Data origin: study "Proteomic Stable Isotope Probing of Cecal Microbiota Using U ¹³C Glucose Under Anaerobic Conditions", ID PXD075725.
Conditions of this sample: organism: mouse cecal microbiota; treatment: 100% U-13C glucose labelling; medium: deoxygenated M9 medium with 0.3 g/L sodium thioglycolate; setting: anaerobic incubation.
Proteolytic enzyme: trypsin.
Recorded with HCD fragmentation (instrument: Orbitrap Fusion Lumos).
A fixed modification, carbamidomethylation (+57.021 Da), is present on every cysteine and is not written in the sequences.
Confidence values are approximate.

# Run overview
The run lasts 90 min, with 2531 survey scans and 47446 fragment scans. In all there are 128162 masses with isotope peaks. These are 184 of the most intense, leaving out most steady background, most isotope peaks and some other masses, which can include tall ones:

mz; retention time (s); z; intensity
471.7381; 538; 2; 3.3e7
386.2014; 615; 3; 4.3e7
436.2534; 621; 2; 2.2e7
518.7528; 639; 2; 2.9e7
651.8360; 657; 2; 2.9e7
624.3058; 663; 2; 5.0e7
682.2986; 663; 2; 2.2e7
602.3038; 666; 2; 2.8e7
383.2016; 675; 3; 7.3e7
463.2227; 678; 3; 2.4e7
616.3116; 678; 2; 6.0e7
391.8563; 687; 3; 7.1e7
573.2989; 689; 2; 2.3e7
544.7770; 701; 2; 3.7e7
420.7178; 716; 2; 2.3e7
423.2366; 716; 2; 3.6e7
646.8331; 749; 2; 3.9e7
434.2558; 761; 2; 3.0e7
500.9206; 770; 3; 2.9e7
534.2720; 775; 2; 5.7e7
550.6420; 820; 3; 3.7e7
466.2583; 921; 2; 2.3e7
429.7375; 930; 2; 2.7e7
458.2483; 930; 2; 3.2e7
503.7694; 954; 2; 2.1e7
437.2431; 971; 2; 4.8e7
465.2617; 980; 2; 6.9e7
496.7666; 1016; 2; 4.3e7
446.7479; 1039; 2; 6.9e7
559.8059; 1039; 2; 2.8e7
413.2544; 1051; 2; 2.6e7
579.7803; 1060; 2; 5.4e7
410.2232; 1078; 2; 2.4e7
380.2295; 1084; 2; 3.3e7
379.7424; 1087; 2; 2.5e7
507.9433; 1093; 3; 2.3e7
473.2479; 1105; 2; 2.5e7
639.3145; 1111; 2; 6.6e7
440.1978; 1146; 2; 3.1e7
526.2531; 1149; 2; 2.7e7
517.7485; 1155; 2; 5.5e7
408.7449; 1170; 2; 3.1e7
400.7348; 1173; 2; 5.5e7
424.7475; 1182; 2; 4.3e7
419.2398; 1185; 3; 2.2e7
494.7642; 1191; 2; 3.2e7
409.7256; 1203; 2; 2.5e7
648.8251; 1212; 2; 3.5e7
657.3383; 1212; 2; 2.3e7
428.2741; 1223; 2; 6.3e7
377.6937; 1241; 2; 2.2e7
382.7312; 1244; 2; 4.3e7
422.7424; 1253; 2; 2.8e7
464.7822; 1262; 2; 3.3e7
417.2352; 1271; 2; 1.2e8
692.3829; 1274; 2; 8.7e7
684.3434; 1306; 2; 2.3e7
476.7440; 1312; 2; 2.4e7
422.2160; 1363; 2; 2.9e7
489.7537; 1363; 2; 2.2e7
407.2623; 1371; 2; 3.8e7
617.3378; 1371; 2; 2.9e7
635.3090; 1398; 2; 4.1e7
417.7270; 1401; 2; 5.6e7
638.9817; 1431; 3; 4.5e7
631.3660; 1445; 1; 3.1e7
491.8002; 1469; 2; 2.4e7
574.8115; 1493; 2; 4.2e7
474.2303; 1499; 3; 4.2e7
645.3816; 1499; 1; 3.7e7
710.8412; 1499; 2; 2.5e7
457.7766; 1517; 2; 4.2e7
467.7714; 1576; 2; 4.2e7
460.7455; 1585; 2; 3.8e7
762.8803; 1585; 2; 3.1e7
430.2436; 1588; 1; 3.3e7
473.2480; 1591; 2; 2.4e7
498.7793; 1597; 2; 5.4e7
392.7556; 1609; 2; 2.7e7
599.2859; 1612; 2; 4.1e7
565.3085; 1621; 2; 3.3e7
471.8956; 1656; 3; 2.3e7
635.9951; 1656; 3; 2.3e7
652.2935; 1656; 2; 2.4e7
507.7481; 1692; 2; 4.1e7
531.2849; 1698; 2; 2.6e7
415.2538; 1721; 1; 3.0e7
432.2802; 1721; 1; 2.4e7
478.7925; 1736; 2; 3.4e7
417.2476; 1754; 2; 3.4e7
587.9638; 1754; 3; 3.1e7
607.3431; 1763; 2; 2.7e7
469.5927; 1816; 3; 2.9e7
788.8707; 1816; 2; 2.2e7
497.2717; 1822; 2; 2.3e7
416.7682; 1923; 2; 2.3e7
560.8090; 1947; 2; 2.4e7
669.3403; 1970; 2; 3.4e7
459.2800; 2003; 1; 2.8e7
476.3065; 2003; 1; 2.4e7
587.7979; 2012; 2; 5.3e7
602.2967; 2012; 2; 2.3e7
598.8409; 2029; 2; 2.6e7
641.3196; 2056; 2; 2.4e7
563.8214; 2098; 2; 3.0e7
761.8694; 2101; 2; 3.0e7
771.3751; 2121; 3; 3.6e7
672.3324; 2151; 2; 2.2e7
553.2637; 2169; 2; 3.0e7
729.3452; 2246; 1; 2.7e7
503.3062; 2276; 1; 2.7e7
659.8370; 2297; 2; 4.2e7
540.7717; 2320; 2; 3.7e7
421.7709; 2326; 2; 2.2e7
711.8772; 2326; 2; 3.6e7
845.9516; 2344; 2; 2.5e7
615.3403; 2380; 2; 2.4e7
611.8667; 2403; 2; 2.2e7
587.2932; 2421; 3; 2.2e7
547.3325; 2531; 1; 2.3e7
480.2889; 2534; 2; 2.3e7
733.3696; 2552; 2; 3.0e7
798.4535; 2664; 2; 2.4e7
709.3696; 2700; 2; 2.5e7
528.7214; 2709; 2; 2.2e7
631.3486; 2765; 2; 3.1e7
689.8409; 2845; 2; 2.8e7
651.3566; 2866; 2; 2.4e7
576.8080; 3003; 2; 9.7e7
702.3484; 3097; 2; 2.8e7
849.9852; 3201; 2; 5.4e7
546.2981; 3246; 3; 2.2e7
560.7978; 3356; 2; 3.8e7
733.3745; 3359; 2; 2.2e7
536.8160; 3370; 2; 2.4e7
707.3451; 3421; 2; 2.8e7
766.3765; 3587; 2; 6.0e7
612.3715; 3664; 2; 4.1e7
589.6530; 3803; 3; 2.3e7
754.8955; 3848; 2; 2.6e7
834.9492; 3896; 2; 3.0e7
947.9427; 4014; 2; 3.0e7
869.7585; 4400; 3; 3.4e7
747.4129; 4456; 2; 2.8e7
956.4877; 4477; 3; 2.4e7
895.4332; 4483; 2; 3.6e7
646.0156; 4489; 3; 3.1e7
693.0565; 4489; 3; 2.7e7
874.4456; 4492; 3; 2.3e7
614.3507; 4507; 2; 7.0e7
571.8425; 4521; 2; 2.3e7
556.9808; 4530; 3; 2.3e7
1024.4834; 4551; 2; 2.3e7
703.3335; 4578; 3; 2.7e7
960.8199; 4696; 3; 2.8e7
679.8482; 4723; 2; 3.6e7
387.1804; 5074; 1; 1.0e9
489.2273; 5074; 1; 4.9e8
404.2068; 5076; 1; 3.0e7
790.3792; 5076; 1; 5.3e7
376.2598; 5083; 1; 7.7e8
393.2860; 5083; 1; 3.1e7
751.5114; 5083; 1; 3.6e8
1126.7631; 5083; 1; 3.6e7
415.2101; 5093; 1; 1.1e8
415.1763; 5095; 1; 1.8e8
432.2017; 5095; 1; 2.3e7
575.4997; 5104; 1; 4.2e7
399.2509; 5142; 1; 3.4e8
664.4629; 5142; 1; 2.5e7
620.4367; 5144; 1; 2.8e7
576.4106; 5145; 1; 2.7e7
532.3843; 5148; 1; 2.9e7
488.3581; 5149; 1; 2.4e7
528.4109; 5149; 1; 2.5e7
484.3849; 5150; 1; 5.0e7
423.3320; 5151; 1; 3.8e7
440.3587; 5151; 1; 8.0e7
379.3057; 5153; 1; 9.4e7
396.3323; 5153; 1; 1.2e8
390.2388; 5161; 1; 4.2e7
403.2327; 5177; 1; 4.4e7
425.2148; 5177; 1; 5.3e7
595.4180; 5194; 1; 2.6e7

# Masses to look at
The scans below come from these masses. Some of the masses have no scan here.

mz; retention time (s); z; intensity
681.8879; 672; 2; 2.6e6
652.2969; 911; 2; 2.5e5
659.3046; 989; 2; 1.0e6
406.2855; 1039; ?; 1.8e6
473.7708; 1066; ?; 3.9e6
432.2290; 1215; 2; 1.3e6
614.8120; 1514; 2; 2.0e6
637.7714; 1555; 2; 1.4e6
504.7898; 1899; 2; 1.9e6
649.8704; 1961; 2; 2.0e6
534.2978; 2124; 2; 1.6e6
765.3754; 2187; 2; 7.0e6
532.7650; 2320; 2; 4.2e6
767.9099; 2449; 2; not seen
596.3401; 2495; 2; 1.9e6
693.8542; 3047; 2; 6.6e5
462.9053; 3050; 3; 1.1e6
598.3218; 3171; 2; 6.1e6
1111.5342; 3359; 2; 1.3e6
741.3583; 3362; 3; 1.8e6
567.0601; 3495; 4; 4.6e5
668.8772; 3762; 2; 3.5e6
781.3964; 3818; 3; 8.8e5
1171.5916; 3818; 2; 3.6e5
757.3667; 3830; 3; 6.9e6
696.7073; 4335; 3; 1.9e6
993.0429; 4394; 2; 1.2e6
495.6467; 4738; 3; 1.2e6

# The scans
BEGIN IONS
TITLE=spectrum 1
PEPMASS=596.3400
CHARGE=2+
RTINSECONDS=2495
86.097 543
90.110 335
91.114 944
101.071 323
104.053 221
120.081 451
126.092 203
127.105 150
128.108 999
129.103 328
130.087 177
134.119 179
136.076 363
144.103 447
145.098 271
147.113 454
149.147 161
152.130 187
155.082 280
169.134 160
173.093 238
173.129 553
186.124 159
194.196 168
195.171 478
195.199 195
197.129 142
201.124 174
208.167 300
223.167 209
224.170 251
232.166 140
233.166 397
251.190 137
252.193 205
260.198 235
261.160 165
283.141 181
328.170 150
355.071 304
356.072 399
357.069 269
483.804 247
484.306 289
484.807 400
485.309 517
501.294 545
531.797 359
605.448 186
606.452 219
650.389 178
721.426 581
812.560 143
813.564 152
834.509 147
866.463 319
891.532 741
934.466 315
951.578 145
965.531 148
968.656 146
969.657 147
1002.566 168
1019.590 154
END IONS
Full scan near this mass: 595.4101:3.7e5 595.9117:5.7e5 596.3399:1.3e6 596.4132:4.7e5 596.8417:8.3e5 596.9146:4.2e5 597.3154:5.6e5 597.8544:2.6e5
Peptide call: ATQGLANYIIK [confident]
Fragment assignments: 891.532 = y8, 721.426 = y6, 86.097 = immonium L/I, 147.113 = y1, 136.076 = immonium Y, 129.103 = y1-H2O, 101.071 = immonium Q, 155.082 = b2-H2O, 145.098 = a2, 173.093 = b2, 260.198 = y2, 283.141 = b3-H2O, 650.389 = y5, 130.087 = y1-NH3, 1002.566 = y9-NH3, 1019.590 = y9, 834.509 = y7

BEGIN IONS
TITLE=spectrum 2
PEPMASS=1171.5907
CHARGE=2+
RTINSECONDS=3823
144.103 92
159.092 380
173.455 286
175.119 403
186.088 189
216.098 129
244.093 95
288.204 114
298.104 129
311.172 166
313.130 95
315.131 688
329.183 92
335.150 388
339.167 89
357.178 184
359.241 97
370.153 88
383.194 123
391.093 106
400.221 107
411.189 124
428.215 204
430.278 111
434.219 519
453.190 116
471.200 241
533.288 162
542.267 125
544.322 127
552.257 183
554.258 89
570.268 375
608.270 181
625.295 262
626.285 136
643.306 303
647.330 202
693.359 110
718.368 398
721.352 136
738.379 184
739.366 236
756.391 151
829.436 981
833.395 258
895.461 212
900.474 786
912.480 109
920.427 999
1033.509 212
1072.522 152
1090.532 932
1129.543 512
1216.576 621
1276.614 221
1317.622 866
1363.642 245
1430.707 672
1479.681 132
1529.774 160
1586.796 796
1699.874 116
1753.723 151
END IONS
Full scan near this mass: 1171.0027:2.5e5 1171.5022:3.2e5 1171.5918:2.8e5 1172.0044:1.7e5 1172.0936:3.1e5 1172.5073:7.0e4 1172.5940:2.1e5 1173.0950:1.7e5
Peptide call: ANEINTIGVLTSGGDAPGMNAAIR [confident]
Fragment assignments: 829.436 = y8, 1317.622 = y14, 1586.796 = y17, 900.474 = y9, 315.131 = b3, 1430.707 = y15, 1216.576 = y13, 1129.543 = y12, 175.119 = y1, 643.306 = b6, 625.295 = b6-H2O, 471.200 = PGMNA internal, 739.366 = b7-NH3, 895.461 = b9-NH3, 428.215 = b4, 186.088 = b2, 738.379 = b7-H2O, 357.178 = NEI internal, 311.172 = INT-H2O internal, 1529.774 = y16, 1072.522 = y11, 756.391 = b7, 626.285 = b6-NH3, 298.104 = b3-NH3, 216.098 = NT internal, 544.322 = y5, 411.189 = b4-NH3, 1699.874 = y18, 288.204 = y2, 430.278 = y4, 912.480 = b9, 400.221 = a4, 359.241 = y3, 244.093 = NE internal, 329.183 = INT internal, 339.167 = NEI-H2O internal
Likely co-fragmented peptide: GSWGTVCDDSWGISDANVVCR, 2+, precursor 1171.00. Ions: 335.150 = y2, 434.219 = y3, 533.288 = y4, 647.330 = y5, 718.368 = y6, 833.395 = y7, 920.427 = y8, 1033.509 = y9, 1090.532 = y10, 1276.614 = y11, 1363.642 = y12, 1753.723 = y15

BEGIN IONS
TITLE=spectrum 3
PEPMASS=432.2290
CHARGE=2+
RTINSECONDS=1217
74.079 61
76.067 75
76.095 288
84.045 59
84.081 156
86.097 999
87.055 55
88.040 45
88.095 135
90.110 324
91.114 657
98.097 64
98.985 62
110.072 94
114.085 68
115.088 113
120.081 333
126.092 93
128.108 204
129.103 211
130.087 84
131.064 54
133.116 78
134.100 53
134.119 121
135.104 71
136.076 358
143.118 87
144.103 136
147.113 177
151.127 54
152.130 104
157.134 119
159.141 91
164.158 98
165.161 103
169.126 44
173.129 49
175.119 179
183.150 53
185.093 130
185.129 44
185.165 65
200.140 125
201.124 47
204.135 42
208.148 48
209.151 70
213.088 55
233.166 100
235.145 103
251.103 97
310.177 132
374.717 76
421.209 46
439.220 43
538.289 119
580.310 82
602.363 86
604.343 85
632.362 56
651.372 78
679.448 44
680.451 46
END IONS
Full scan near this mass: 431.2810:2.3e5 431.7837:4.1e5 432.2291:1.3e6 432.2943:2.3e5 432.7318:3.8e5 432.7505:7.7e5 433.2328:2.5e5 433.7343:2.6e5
Peptide call: DPLVEYK [leaning]; alternatively DPIVEYK [doubtful]
Fragment assignments, taking the likeliest candidate: 86.097 = immonium L/I, 136.076 = immonium Y, 129.103 = y1-H2O, 147.113 = y1, 84.081 = immonium K-NH3, 310.177 = y2, 185.093 = a2, 538.289 = y4, 130.087 = y1-NH3, 651.372 = y5, 374.717 = y6 2+, 84.045 = immonium E-H2O, 213.088 = b2, 421.209 = y3-H2O, 88.040 = a1, 439.220 = y3

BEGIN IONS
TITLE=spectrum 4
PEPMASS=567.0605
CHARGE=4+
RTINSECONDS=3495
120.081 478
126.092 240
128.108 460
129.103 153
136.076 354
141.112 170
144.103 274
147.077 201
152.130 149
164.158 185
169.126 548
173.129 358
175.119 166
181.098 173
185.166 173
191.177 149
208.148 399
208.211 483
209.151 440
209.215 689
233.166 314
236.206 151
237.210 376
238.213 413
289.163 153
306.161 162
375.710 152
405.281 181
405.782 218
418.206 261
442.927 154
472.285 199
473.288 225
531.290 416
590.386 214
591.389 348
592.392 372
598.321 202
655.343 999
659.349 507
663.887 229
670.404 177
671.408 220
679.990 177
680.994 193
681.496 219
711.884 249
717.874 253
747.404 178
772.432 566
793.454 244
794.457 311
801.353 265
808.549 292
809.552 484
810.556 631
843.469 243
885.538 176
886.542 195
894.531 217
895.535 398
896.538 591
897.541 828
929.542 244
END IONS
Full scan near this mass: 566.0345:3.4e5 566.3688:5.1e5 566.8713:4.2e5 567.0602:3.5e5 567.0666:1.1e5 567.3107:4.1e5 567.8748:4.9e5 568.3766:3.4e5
Peptide call: KPDKDAQLVAENIALQLENR [fairly confident]
Fragment assignments: 655.343 = b6, 772.432 = y6, 659.349 = y5, 531.290 = y4, 208.148 = b2-H2O, 418.206 = y3, 711.884 = b13 2+, 843.469 = y7, 598.321 = b11 2+, 747.404 = b14 2+, 175.119 = y1, 289.163 = y2

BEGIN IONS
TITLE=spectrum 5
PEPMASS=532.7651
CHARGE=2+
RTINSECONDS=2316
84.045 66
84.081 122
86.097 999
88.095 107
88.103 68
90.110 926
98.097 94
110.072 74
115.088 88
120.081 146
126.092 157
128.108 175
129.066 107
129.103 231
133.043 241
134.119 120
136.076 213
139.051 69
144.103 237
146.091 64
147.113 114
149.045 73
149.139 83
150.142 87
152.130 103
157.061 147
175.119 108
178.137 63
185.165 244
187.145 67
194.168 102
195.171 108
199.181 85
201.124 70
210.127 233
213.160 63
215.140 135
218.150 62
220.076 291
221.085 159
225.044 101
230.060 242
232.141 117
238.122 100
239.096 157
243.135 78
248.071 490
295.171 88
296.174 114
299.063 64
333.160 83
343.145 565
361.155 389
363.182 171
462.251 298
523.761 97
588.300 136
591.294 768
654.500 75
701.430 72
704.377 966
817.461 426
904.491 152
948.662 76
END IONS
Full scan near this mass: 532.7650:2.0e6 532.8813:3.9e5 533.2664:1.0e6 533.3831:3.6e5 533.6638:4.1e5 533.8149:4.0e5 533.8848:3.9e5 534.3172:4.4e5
Peptide call: CSIIEVMGR [confident]
Fragment assignments: 86.097 = immonium L/I, 704.377 = y6, 591.294 = y5, 343.145 = b3-H2O, 248.071 = b2, 817.461 = y7, 361.155 = b3, 462.251 = y4, 220.076 = a2, 230.060 = b2-H2O, 133.043 = a1, 363.182 = y3, 904.491 = y8, 215.140 = IE-CO internal, 232.141 = y2, 175.119 = y1, 523.761 = parent-H2O 2+, 333.160 = a3, 243.135 = IE internal, 201.124 = SI internal, 84.045 = immonium E-H2O

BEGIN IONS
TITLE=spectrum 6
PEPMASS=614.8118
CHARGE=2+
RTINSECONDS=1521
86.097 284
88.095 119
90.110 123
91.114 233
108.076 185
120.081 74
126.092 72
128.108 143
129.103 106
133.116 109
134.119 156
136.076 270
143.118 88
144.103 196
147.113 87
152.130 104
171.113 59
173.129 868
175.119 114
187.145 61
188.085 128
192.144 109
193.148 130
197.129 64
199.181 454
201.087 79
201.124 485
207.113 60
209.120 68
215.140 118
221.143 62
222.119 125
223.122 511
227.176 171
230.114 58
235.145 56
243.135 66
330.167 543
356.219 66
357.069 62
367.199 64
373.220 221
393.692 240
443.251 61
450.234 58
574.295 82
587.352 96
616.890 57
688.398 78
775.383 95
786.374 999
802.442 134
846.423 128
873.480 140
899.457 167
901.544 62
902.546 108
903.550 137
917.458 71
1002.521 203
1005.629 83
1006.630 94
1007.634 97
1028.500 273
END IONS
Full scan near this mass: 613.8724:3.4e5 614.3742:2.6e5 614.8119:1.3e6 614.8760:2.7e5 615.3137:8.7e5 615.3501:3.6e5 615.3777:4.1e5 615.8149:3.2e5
Peptide call: TVELPN[+0.9840]NDAVR [fairly confident]
Fragment assignments: 786.374 = y7, 173.129 = a2, 330.167 = b3, 201.124 = b2, 86.097 = immonium L/I, 1028.500 = y9, 393.692 = y7 2+, 899.457 = y8, 175.119 = y1, 574.295 = y5, 443.251 = b4, 450.234 = y8 2+

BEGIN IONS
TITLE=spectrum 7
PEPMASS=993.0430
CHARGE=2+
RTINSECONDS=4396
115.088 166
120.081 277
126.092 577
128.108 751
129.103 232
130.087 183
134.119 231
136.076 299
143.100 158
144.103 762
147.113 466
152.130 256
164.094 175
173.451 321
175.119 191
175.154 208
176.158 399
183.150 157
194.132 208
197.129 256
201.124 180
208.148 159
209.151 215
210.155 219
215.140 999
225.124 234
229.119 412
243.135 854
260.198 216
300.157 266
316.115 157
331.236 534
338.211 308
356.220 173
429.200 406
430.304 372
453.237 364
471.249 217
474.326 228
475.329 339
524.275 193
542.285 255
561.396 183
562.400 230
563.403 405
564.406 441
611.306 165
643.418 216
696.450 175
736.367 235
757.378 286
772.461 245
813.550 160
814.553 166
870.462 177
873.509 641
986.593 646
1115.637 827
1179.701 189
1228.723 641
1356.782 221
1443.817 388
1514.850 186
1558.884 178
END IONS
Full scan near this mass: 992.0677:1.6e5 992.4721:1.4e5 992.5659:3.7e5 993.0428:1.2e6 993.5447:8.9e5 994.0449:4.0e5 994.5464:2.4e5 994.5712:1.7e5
Peptide call: EIIDASQLELTENVVAIK [confident]
Fragment assignments: 215.140 = a2, 243.135 = b2, 1115.637 = y10, 986.593 = y9, 873.509 = y8, 1228.723 = y11, 331.236 = y3, 147.113 = y1, 229.119 = ID internal, 1443.817 = y13, 430.304 = y4, 453.237 = b4-H2O, 338.211 = b3-H2O, 757.378 = b7, 300.157 = IDA internal, 542.285 = b5, 772.461 = y7, 225.124 = b2-H2O, 129.103 = y1-H2O, 1356.782 = y12, 471.249 = b4, 643.418 = y6, 260.198 = y2, 524.275 = b5-H2O, 1514.850 = y14, 130.087 = y1-NH3, 201.124 = ID-CO internal, 870.462 = b8, 356.220 = b3, 611.306 = b6-H2O

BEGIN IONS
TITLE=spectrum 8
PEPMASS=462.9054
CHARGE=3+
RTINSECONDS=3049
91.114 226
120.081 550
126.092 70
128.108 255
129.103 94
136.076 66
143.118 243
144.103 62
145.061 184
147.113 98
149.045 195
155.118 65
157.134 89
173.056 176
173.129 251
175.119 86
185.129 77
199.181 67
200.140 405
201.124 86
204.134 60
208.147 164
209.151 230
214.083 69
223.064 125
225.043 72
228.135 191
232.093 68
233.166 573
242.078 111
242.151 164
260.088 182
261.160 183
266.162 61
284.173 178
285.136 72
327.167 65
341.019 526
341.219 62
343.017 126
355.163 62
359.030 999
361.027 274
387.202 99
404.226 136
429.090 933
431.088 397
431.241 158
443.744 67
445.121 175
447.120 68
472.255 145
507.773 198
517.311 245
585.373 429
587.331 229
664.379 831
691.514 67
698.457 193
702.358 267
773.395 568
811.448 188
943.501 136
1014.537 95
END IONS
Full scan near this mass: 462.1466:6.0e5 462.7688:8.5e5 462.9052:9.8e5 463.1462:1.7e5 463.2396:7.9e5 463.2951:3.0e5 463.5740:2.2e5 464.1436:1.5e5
Peptide call: DGSIAGIADGVFHK [confident]
Fragment assignments: 773.395 = y7, 120.081 = immonium F, 702.358 = y6, 587.331 = y5, 507.773 = y10 2+, 145.061 = a2, 260.088 = b3, 284.173 = y2, 173.056 = b2, 242.151 = IAG internal, 431.241 = y3, 472.255 = y9 2+, 943.501 = y9, 242.078 = b3-H2O, 387.202 = y7 2+, 147.113 = y1, 1014.537 = y10, 129.103 = y1-H2O, 232.093 = a3, 443.744 = y8 2+, 355.163 = b4-H2O, 266.162 = y2-H2O

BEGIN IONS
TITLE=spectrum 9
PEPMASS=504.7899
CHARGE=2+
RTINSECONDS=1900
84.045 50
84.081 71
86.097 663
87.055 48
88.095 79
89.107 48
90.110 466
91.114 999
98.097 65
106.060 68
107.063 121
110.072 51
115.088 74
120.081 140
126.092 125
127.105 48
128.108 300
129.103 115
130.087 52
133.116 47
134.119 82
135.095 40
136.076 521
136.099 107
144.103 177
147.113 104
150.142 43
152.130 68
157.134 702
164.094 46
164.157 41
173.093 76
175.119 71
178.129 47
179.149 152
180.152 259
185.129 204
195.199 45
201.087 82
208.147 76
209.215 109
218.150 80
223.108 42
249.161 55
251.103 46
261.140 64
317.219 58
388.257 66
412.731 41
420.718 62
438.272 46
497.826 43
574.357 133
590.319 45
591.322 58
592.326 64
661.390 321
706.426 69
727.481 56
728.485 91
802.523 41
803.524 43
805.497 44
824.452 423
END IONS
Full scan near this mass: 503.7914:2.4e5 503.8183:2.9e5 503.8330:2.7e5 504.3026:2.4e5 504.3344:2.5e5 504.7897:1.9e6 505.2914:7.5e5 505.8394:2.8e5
Peptide call: ALYSSVAGLK [fairly confident]
Fragment assignments: 157.134 = a2, 86.097 = immonium L/I, 136.076 = immonium Y, 824.452 = y8, 661.390 = y7, 185.129 = b2, 574.357 = y6, 129.103 = y1-H2O, 147.113 = y1, 84.081 = immonium K-NH3, 388.257 = y4, 317.219 = y3, 130.087 = y1-NH3, 412.731 = y8 2+

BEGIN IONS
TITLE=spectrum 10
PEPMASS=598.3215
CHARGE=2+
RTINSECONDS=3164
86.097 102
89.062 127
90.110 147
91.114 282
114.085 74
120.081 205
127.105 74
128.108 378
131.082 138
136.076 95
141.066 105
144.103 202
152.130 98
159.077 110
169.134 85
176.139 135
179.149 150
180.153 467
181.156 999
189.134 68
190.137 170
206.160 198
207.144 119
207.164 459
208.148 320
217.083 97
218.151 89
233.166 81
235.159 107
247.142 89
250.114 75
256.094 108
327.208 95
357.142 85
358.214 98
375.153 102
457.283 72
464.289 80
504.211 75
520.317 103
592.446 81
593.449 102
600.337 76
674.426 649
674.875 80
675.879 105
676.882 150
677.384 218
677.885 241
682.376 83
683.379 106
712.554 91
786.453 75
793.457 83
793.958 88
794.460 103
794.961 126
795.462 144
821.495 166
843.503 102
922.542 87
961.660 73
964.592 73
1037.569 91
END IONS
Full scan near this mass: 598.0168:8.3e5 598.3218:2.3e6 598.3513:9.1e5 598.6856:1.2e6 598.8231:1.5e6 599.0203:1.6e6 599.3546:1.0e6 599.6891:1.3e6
Peptide call: GTDTFPIFVAK [confident]
Fragment assignments: 674.426 = y6, 120.081 = immonium F, 821.495 = y7, 131.082 = a2, 159.077 = b2, 256.094 = b3-H2O, 141.066 = b2-H2O, 375.153 = b4, 86.097 = immonium L/I, 358.214 = FPI internal, 1037.569 = y9, 218.151 = y2, 922.542 = y8, 357.142 = b4-H2O, 464.289 = y4, 504.211 = b5-H2O, 457.283 = PIFV internal

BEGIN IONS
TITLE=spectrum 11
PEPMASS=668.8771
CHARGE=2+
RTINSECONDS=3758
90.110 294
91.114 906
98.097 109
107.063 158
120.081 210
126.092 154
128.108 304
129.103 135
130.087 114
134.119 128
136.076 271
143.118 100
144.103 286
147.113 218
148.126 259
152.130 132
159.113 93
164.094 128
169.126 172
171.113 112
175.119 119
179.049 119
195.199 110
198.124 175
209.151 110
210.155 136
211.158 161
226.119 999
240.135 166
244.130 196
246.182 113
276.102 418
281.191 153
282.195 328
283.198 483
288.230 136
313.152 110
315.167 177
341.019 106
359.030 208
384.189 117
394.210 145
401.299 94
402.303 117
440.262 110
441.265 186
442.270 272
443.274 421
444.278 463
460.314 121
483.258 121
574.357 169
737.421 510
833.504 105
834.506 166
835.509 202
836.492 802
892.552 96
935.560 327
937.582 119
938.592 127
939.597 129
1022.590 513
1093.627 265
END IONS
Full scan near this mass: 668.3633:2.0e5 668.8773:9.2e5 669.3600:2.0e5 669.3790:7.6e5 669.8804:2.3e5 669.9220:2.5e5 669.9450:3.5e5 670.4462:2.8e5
Peptide call: GSVASVVYNTLVK [confident]
Fragment assignments: 226.119 = b3-H2O, 836.492 = y7, 1022.590 = y9, 737.421 = y6, 935.560 = y8, 136.076 = immonium Y, 1093.627 = y10, 147.113 = y1, 244.130 = b3, 315.167 = b4, 574.357 = y5, 129.103 = y1-H2O, 460.314 = y4, 483.258 = b6-H2O, 384.189 = b5-H2O, 130.087 = y1-NH3, 246.182 = y2

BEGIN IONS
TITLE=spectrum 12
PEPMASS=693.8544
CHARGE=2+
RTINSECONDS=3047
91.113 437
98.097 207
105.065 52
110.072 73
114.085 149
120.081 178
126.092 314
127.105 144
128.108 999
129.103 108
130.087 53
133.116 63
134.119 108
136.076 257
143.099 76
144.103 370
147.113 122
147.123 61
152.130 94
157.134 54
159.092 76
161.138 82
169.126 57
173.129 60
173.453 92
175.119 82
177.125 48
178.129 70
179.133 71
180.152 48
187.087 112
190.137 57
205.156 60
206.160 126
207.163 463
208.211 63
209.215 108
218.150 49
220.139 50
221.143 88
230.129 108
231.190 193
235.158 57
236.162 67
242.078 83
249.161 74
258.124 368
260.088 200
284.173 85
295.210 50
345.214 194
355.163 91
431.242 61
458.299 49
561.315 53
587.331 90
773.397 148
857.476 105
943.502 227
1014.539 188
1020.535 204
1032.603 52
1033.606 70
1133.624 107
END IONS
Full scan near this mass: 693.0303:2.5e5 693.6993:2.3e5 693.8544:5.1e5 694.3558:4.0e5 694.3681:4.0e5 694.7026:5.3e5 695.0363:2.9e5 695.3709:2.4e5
The same neutral mass as scan 8, at another charge and at about the same time. The peaks in common include that scan's b3, y1, y2, y3, y5, y7, y9 and y10.
Peptide call: DGSIAGIADGVFHK [confident]
Fragment assignments: 943.502 = y9, 260.088 = b3, 1014.539 = y10, 120.081 = immonium F, 773.397 = y7, 147.113 = y1, 129.103 = y1-H2O, 355.163 = b4-H2O, 587.331 = y5, 284.173 = y2, 242.078 = b3-H2O, 110.072 = immonium H, 431.242 = y3, 130.087 = y1-NH3

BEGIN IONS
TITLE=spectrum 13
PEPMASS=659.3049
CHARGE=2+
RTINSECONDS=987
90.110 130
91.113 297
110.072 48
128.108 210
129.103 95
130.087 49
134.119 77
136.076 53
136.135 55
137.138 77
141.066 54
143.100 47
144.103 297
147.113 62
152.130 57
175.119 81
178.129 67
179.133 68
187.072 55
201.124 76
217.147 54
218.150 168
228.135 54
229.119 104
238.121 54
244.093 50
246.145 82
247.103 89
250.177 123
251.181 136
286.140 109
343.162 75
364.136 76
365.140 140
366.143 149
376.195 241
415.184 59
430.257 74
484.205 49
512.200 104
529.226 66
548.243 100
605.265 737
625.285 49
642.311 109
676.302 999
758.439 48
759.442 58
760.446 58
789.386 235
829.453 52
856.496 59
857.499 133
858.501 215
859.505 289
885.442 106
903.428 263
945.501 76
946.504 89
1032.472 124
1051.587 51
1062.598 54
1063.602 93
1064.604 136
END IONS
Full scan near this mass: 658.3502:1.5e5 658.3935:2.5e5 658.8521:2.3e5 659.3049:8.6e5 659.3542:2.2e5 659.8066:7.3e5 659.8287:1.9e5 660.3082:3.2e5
Peptide call: none found

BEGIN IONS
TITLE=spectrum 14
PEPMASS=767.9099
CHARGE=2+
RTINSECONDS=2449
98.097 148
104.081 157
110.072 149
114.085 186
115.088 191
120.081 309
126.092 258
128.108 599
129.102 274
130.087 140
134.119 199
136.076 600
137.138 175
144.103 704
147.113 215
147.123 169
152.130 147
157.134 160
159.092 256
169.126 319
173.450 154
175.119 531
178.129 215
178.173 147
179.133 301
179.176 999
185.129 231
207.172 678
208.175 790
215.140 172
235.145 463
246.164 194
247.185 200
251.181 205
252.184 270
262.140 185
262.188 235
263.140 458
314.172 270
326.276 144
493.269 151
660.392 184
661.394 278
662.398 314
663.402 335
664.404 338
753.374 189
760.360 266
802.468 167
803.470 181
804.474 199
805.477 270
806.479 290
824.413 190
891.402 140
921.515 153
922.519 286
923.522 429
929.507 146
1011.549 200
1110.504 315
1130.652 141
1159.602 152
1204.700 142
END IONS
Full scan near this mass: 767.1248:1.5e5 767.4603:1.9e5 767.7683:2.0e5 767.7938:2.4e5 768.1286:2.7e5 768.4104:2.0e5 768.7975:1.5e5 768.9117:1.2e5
Peptide call: VYLTEGNGNIVIDK [fairly confident]
Fragment assignments: 136.076 = immonium Y, 235.145 = a2, 263.140 = b2, 129.102 = y1-H2O, 760.360 = b7-NH3, 147.113 = y1, 262.140 = y2, 1159.602 = y11, 929.507 = y9, 130.087 = y1-NH3

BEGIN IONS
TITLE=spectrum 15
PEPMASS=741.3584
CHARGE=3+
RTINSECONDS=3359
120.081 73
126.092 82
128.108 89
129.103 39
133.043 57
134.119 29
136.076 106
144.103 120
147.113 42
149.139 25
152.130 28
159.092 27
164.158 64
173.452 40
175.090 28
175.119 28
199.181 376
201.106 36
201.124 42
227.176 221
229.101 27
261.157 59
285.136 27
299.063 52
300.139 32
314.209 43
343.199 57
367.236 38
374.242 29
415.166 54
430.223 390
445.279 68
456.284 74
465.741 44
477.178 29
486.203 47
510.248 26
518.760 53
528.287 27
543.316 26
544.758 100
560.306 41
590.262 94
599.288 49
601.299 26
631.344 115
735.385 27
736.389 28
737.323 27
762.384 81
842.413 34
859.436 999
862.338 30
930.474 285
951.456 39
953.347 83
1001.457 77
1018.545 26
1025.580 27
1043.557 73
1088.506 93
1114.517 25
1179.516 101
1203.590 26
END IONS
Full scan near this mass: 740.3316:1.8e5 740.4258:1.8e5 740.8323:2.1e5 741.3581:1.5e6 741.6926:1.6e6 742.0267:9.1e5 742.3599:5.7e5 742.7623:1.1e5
Peptide call: IISAASCTTNCLAPMADALNK [confident]
Fragment assignments: 859.436 = y8, 430.223 = y8 2+, 199.181 = a2, 930.474 = y9, 227.176 = b2, 631.344 = y6, 1179.516 = b11, 762.384 = y7, 456.284 = b5, 1043.557 = y10, 445.279 = y4, 261.157 = y2, 133.043 = immonium C(cam), 343.199 = ISAA internal, 415.166 = PMAD internal, 599.288 = PMADAL internal, 486.203 = PMADA internal, 465.741 = y9 2+, 314.209 = b3, 201.124 = IS internal, 147.113 = y1, 560.306 = y5, 129.103 = y1-H2O, 367.236 = b4-H2O, 201.106 = PM-CO internal, 842.413 = y8-NH3, 300.139 = APM internal, 374.242 = y3, 477.178 = CTTN internal, 229.101 = PM internal, 543.316 = b6, 1203.590 = y11

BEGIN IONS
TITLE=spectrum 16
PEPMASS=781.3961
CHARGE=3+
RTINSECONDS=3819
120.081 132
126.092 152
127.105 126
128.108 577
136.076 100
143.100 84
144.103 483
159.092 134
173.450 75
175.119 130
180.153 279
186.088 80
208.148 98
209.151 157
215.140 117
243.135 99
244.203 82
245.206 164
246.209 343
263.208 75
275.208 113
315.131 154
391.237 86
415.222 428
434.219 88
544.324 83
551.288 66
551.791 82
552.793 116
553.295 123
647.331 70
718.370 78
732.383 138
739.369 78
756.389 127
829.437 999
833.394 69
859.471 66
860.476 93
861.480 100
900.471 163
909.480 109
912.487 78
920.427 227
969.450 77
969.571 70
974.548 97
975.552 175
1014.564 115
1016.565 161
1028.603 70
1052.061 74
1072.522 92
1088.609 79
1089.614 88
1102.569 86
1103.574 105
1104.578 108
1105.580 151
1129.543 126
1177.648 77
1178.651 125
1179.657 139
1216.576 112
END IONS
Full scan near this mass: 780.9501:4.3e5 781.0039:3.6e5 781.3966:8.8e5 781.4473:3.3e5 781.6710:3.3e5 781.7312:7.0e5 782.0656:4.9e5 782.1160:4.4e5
The same neutral mass as scan 2, at another charge and at about the same time. Shared peaks include scan 2's b9, y1, y5, y8, y9, y11, y12 and y13.
Peptide call: ANEINTIGVLTSGGDAPGMNAAIR [confident]
Fragment assignments: 829.437 = y8, 415.222 = y8 2+, 900.471 = y9, 315.131 = b3, 732.383 = y7, 175.119 = y1, 756.389 = b7, 1129.543 = y12, 1216.576 = y13, 1072.522 = y11, 544.324 = y5, 186.088 = b2, 912.487 = b9, 739.369 = b7-NH3

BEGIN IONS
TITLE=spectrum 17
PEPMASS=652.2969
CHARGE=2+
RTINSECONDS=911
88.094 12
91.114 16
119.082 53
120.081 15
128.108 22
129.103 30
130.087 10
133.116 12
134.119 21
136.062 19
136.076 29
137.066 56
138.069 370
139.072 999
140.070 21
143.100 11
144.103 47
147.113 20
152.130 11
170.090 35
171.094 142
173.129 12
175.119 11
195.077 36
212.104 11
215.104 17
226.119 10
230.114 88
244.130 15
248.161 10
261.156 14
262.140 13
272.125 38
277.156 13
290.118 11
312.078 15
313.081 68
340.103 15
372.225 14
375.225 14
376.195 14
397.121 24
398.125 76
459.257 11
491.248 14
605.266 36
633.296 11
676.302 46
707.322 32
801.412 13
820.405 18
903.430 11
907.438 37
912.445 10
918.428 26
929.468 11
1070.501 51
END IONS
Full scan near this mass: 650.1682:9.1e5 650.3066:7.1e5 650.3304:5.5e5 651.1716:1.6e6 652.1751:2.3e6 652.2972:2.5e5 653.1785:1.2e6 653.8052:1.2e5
Peptide call: ADVDNLAGGDGSGR [fairly confident]
Fragment assignments: 676.302 = y8, 605.266 = y7, 376.195 = y4, 175.119 = y1, 903.430 = y10

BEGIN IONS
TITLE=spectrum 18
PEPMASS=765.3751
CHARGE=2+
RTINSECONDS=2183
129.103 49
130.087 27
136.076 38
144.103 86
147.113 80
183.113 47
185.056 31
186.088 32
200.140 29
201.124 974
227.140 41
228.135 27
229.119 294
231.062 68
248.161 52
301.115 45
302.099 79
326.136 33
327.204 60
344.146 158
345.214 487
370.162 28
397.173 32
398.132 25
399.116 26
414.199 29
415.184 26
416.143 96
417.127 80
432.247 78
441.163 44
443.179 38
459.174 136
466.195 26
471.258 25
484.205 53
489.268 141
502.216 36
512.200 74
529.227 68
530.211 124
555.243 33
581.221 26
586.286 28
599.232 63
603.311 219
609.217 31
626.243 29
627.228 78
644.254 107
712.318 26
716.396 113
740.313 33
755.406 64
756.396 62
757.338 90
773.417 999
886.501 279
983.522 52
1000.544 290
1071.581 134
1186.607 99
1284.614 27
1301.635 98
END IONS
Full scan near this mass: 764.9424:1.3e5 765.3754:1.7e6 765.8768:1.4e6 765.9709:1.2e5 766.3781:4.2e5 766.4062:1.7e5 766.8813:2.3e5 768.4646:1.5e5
Peptide call: DLDDANIGLNGSPTK [confident]
Fragment assignments: 773.417 = y8, 201.124 = a2, 345.214 = y3, 229.119 = b2, 1000.544 = y10, 886.501 = y9, 603.311 = y6, 344.146 = b3, 489.268 = y5, 459.174 = b4, 1071.581 = y11, 530.211 = b5, 716.396 = y7, 644.254 = b6, 1186.607 = y12, 1301.635 = y13, 416.143 = DDAN internal, 757.338 = b7, 147.113 = y1, 302.099 = DDA internal, 627.228 = b6-NH3, 432.247 = y4, 512.200 = b5-H2O, 231.062 = DD internal, 755.406 = y8-H2O, 756.396 = y8-NH3, 327.204 = y3-H2O, 983.522 = y10-NH3, 248.161 = y2, 129.103 = y1-H2O, 301.115 = DAN internal, 441.163 = b4-H2O, 502.216 = a5, 740.313 = b7-NH3, 326.136 = b3-H2O, 186.088 = AN internal, 626.243 = b6-H2O, 200.140 = NI-CO internal, 414.199 = DANI internal, 586.286 = y6-NH3, 228.135 = NI internal, 130.087 = y1-NH3, 1284.614 = y13-NH3, 415.184 = LDDA internal, 471.258 = y5-H2O

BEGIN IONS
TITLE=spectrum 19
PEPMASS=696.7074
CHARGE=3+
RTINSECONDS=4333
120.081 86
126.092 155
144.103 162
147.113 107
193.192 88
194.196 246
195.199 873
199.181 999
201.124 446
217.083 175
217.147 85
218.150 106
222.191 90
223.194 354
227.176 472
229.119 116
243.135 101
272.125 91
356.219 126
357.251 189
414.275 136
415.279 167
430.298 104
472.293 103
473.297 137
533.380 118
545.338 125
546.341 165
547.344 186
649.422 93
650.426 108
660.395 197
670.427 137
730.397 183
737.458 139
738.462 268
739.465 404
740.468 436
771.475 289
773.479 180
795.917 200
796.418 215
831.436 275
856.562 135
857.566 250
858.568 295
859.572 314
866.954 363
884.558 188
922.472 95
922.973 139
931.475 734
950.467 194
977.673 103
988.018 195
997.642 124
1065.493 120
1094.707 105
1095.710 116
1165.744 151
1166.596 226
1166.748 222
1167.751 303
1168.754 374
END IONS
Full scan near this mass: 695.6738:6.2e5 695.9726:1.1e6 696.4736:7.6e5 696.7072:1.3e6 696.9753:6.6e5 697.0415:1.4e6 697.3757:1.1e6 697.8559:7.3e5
Peptide call: unknown

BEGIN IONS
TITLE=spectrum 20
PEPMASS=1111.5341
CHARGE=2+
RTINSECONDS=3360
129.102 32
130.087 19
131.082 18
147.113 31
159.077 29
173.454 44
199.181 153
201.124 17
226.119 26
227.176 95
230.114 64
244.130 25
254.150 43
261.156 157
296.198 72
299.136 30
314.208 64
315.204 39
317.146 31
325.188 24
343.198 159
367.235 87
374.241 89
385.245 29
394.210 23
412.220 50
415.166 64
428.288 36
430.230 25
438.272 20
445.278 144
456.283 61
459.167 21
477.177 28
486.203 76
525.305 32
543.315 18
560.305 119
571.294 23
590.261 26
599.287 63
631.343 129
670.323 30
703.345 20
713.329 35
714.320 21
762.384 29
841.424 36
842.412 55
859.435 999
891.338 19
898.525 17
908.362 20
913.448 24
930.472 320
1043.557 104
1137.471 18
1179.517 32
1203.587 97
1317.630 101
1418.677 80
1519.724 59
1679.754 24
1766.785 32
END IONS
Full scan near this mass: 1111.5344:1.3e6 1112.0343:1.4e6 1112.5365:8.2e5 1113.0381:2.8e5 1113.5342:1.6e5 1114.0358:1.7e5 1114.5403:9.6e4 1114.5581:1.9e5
Same neutral mass as scan 15, at another charge and at about the same time. The peaks in common include that scan's y4, y5, y6, y7, y8, y9, y10 and y11.
Peptide call: IISAASCTTNCLAPMADALNK [confident]
Fragment assignments: 859.435 = y8, 930.472 = y9, 343.198 = ISAA internal, 261.156 = y2, 199.181 = a2, 445.278 = y4, 631.343 = y6, 560.305 = y5, 1043.557 = y10, 1317.630 = y12, 1203.587 = y11, 227.176 = b2, 374.241 = y3, 367.235 = b4-H2O, 1418.677 = y13, 486.203 = PMADA internal, 296.198 = b3-H2O, 415.166 = PMAD internal, 314.208 = b3, 230.114 = SAA internal, 599.287 = PMADAL internal, 456.283 = b5, 1519.724 = y14, 842.412 = y8-NH3, 841.424 = y8-H2O, 428.288 = a5, 129.102 = y1-H2O, 1179.517 = b11, 1766.785 = y16, 525.305 = b6-H2O, 147.113 = y1, 317.146 = TTN internal, 299.136 = TTN-H2O internal, 762.384 = y7, 159.077 = SA internal, 385.245 = b4, 477.177 = CTTN internal, 244.130 = y2-NH3, 1679.754 = y15, 913.448 = y9-NH3, 438.272 = b5-H2O, 703.345 = b7, 130.087 = y1-NH3, 543.315 = b6, 131.082 = SA-CO internal, 201.124 = IS internal

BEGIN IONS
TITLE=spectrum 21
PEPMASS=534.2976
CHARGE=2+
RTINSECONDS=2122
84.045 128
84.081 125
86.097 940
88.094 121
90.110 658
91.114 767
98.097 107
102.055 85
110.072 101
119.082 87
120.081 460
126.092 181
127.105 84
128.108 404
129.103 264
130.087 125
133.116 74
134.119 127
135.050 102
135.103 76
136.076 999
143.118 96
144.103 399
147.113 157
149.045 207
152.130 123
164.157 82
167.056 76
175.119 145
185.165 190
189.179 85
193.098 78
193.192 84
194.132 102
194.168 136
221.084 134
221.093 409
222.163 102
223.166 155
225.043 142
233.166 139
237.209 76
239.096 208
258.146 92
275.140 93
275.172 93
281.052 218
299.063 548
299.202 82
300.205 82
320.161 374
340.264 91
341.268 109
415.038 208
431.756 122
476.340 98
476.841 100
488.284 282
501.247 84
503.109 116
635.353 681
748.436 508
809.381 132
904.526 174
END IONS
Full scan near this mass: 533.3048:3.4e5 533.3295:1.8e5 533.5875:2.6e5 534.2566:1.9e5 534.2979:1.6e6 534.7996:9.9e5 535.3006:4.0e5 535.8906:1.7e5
Peptide call: YGVIFGGVQK [confident]
Fragment assignments: 136.076 = immonium Y, 86.097 = immonium L/I, 635.353 = y6, 748.436 = y7, 120.081 = immonium F, 221.093 = b2, 320.161 = b3, 488.284 = y5, 129.103 = y1-H2O, 904.526 = y9, 147.113 = y1, 84.045 = immonium Q-NH3, 130.087 = y1-NH3, 84.081 = immonium K-NH3, 275.172 = y2, 258.146 = y2-NH3, 193.098 = a2

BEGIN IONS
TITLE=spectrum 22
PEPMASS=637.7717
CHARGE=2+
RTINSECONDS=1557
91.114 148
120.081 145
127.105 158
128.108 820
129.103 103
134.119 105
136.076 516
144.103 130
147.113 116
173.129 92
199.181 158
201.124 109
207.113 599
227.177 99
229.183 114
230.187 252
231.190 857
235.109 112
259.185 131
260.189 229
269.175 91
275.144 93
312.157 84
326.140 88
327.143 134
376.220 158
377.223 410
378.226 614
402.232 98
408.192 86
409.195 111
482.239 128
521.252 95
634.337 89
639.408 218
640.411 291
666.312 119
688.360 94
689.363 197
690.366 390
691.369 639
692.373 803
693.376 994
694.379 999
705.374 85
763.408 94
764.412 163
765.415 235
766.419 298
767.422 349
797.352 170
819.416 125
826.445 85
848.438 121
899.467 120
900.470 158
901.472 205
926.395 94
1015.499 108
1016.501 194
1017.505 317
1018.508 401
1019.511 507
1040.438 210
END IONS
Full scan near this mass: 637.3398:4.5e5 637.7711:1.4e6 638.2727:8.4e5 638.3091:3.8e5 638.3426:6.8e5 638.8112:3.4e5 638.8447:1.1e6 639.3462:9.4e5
Peptide call: AYNEMNEFEK [fairly confident]
Fragment assignments: 207.113 = a2, 136.076 = immonium Y, 1040.438 = y8, 797.352 = y6, 120.081 = immonium F, 666.312 = y5, 147.113 = y1, 235.109 = b2, 129.103 = y1-H2O, 926.395 = y7

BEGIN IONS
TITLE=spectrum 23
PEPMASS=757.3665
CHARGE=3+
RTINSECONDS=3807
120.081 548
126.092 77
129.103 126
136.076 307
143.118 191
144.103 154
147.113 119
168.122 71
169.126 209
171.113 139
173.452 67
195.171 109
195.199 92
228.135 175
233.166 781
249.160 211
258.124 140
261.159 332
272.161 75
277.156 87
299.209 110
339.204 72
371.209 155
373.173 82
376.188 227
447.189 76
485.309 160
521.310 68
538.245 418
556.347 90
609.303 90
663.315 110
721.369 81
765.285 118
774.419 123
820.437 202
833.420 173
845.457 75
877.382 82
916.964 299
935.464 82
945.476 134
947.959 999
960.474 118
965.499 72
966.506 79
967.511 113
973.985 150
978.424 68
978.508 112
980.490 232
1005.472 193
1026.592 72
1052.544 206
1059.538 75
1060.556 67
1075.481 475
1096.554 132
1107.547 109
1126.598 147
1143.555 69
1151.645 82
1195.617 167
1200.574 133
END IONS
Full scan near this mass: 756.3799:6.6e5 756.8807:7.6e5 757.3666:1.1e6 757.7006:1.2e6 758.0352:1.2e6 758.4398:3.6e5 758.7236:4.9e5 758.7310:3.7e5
Peptide call: FLDPPLHEFVPTDEEDIEK [fairly confident]
Fragment assignments: 947.959 = y16 2+, 233.166 = a2, 120.081 = immonium F, 1075.481 = y9, 538.245 = y9 2+, 261.159 = b2, 376.188 = b3, 820.437 = b7, 1005.472 = y17 2+, 1195.617 = b10, 1096.554 = b9, 129.103 = y1-H2O, 147.113 = y1, 877.382 = y7, 721.369 = PPLHEF internal, 978.424 = y8

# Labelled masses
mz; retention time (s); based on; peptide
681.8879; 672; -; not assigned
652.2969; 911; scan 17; ADVDNLAGGDGSGR
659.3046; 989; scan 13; not assigned
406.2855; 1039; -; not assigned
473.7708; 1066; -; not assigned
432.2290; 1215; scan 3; DPLVEYK (I or L uncertain)
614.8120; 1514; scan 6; TVELPN[+0.9840]NDAVR
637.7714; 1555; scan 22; AYNEMNEFEK
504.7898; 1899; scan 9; ALYSSVAGLK
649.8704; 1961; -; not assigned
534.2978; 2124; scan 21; YGVIFGGVQK
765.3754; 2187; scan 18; DLDDANIGLNGSPTK
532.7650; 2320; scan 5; CSIIEVMGR
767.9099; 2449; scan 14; VYLTEGNGNIVIDK
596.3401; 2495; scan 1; ATQGLANYIIK
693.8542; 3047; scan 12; DGSIAGIADGVFHK
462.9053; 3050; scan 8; DGSIAGIADGVFHK
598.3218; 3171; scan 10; GTDTFPIFVAK
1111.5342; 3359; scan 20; IISAASCTTNCLAPMADALNK
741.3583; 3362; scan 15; IISAASCTTNCLAPMADALNK
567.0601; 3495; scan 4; KPDKDAQLVAENIALQLENR
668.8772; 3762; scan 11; GSVASVVYNTLVK
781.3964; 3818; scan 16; ANEINTIGVLTSGGDAPGMNAAIR
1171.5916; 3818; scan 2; ANEINTIGVLTSGGDAPGMNAAIR
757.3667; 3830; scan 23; FLDPPLHEFVPTDEEDIEK
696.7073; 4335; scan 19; not assigned
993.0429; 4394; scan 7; EIIDASQLELTENVVAIK
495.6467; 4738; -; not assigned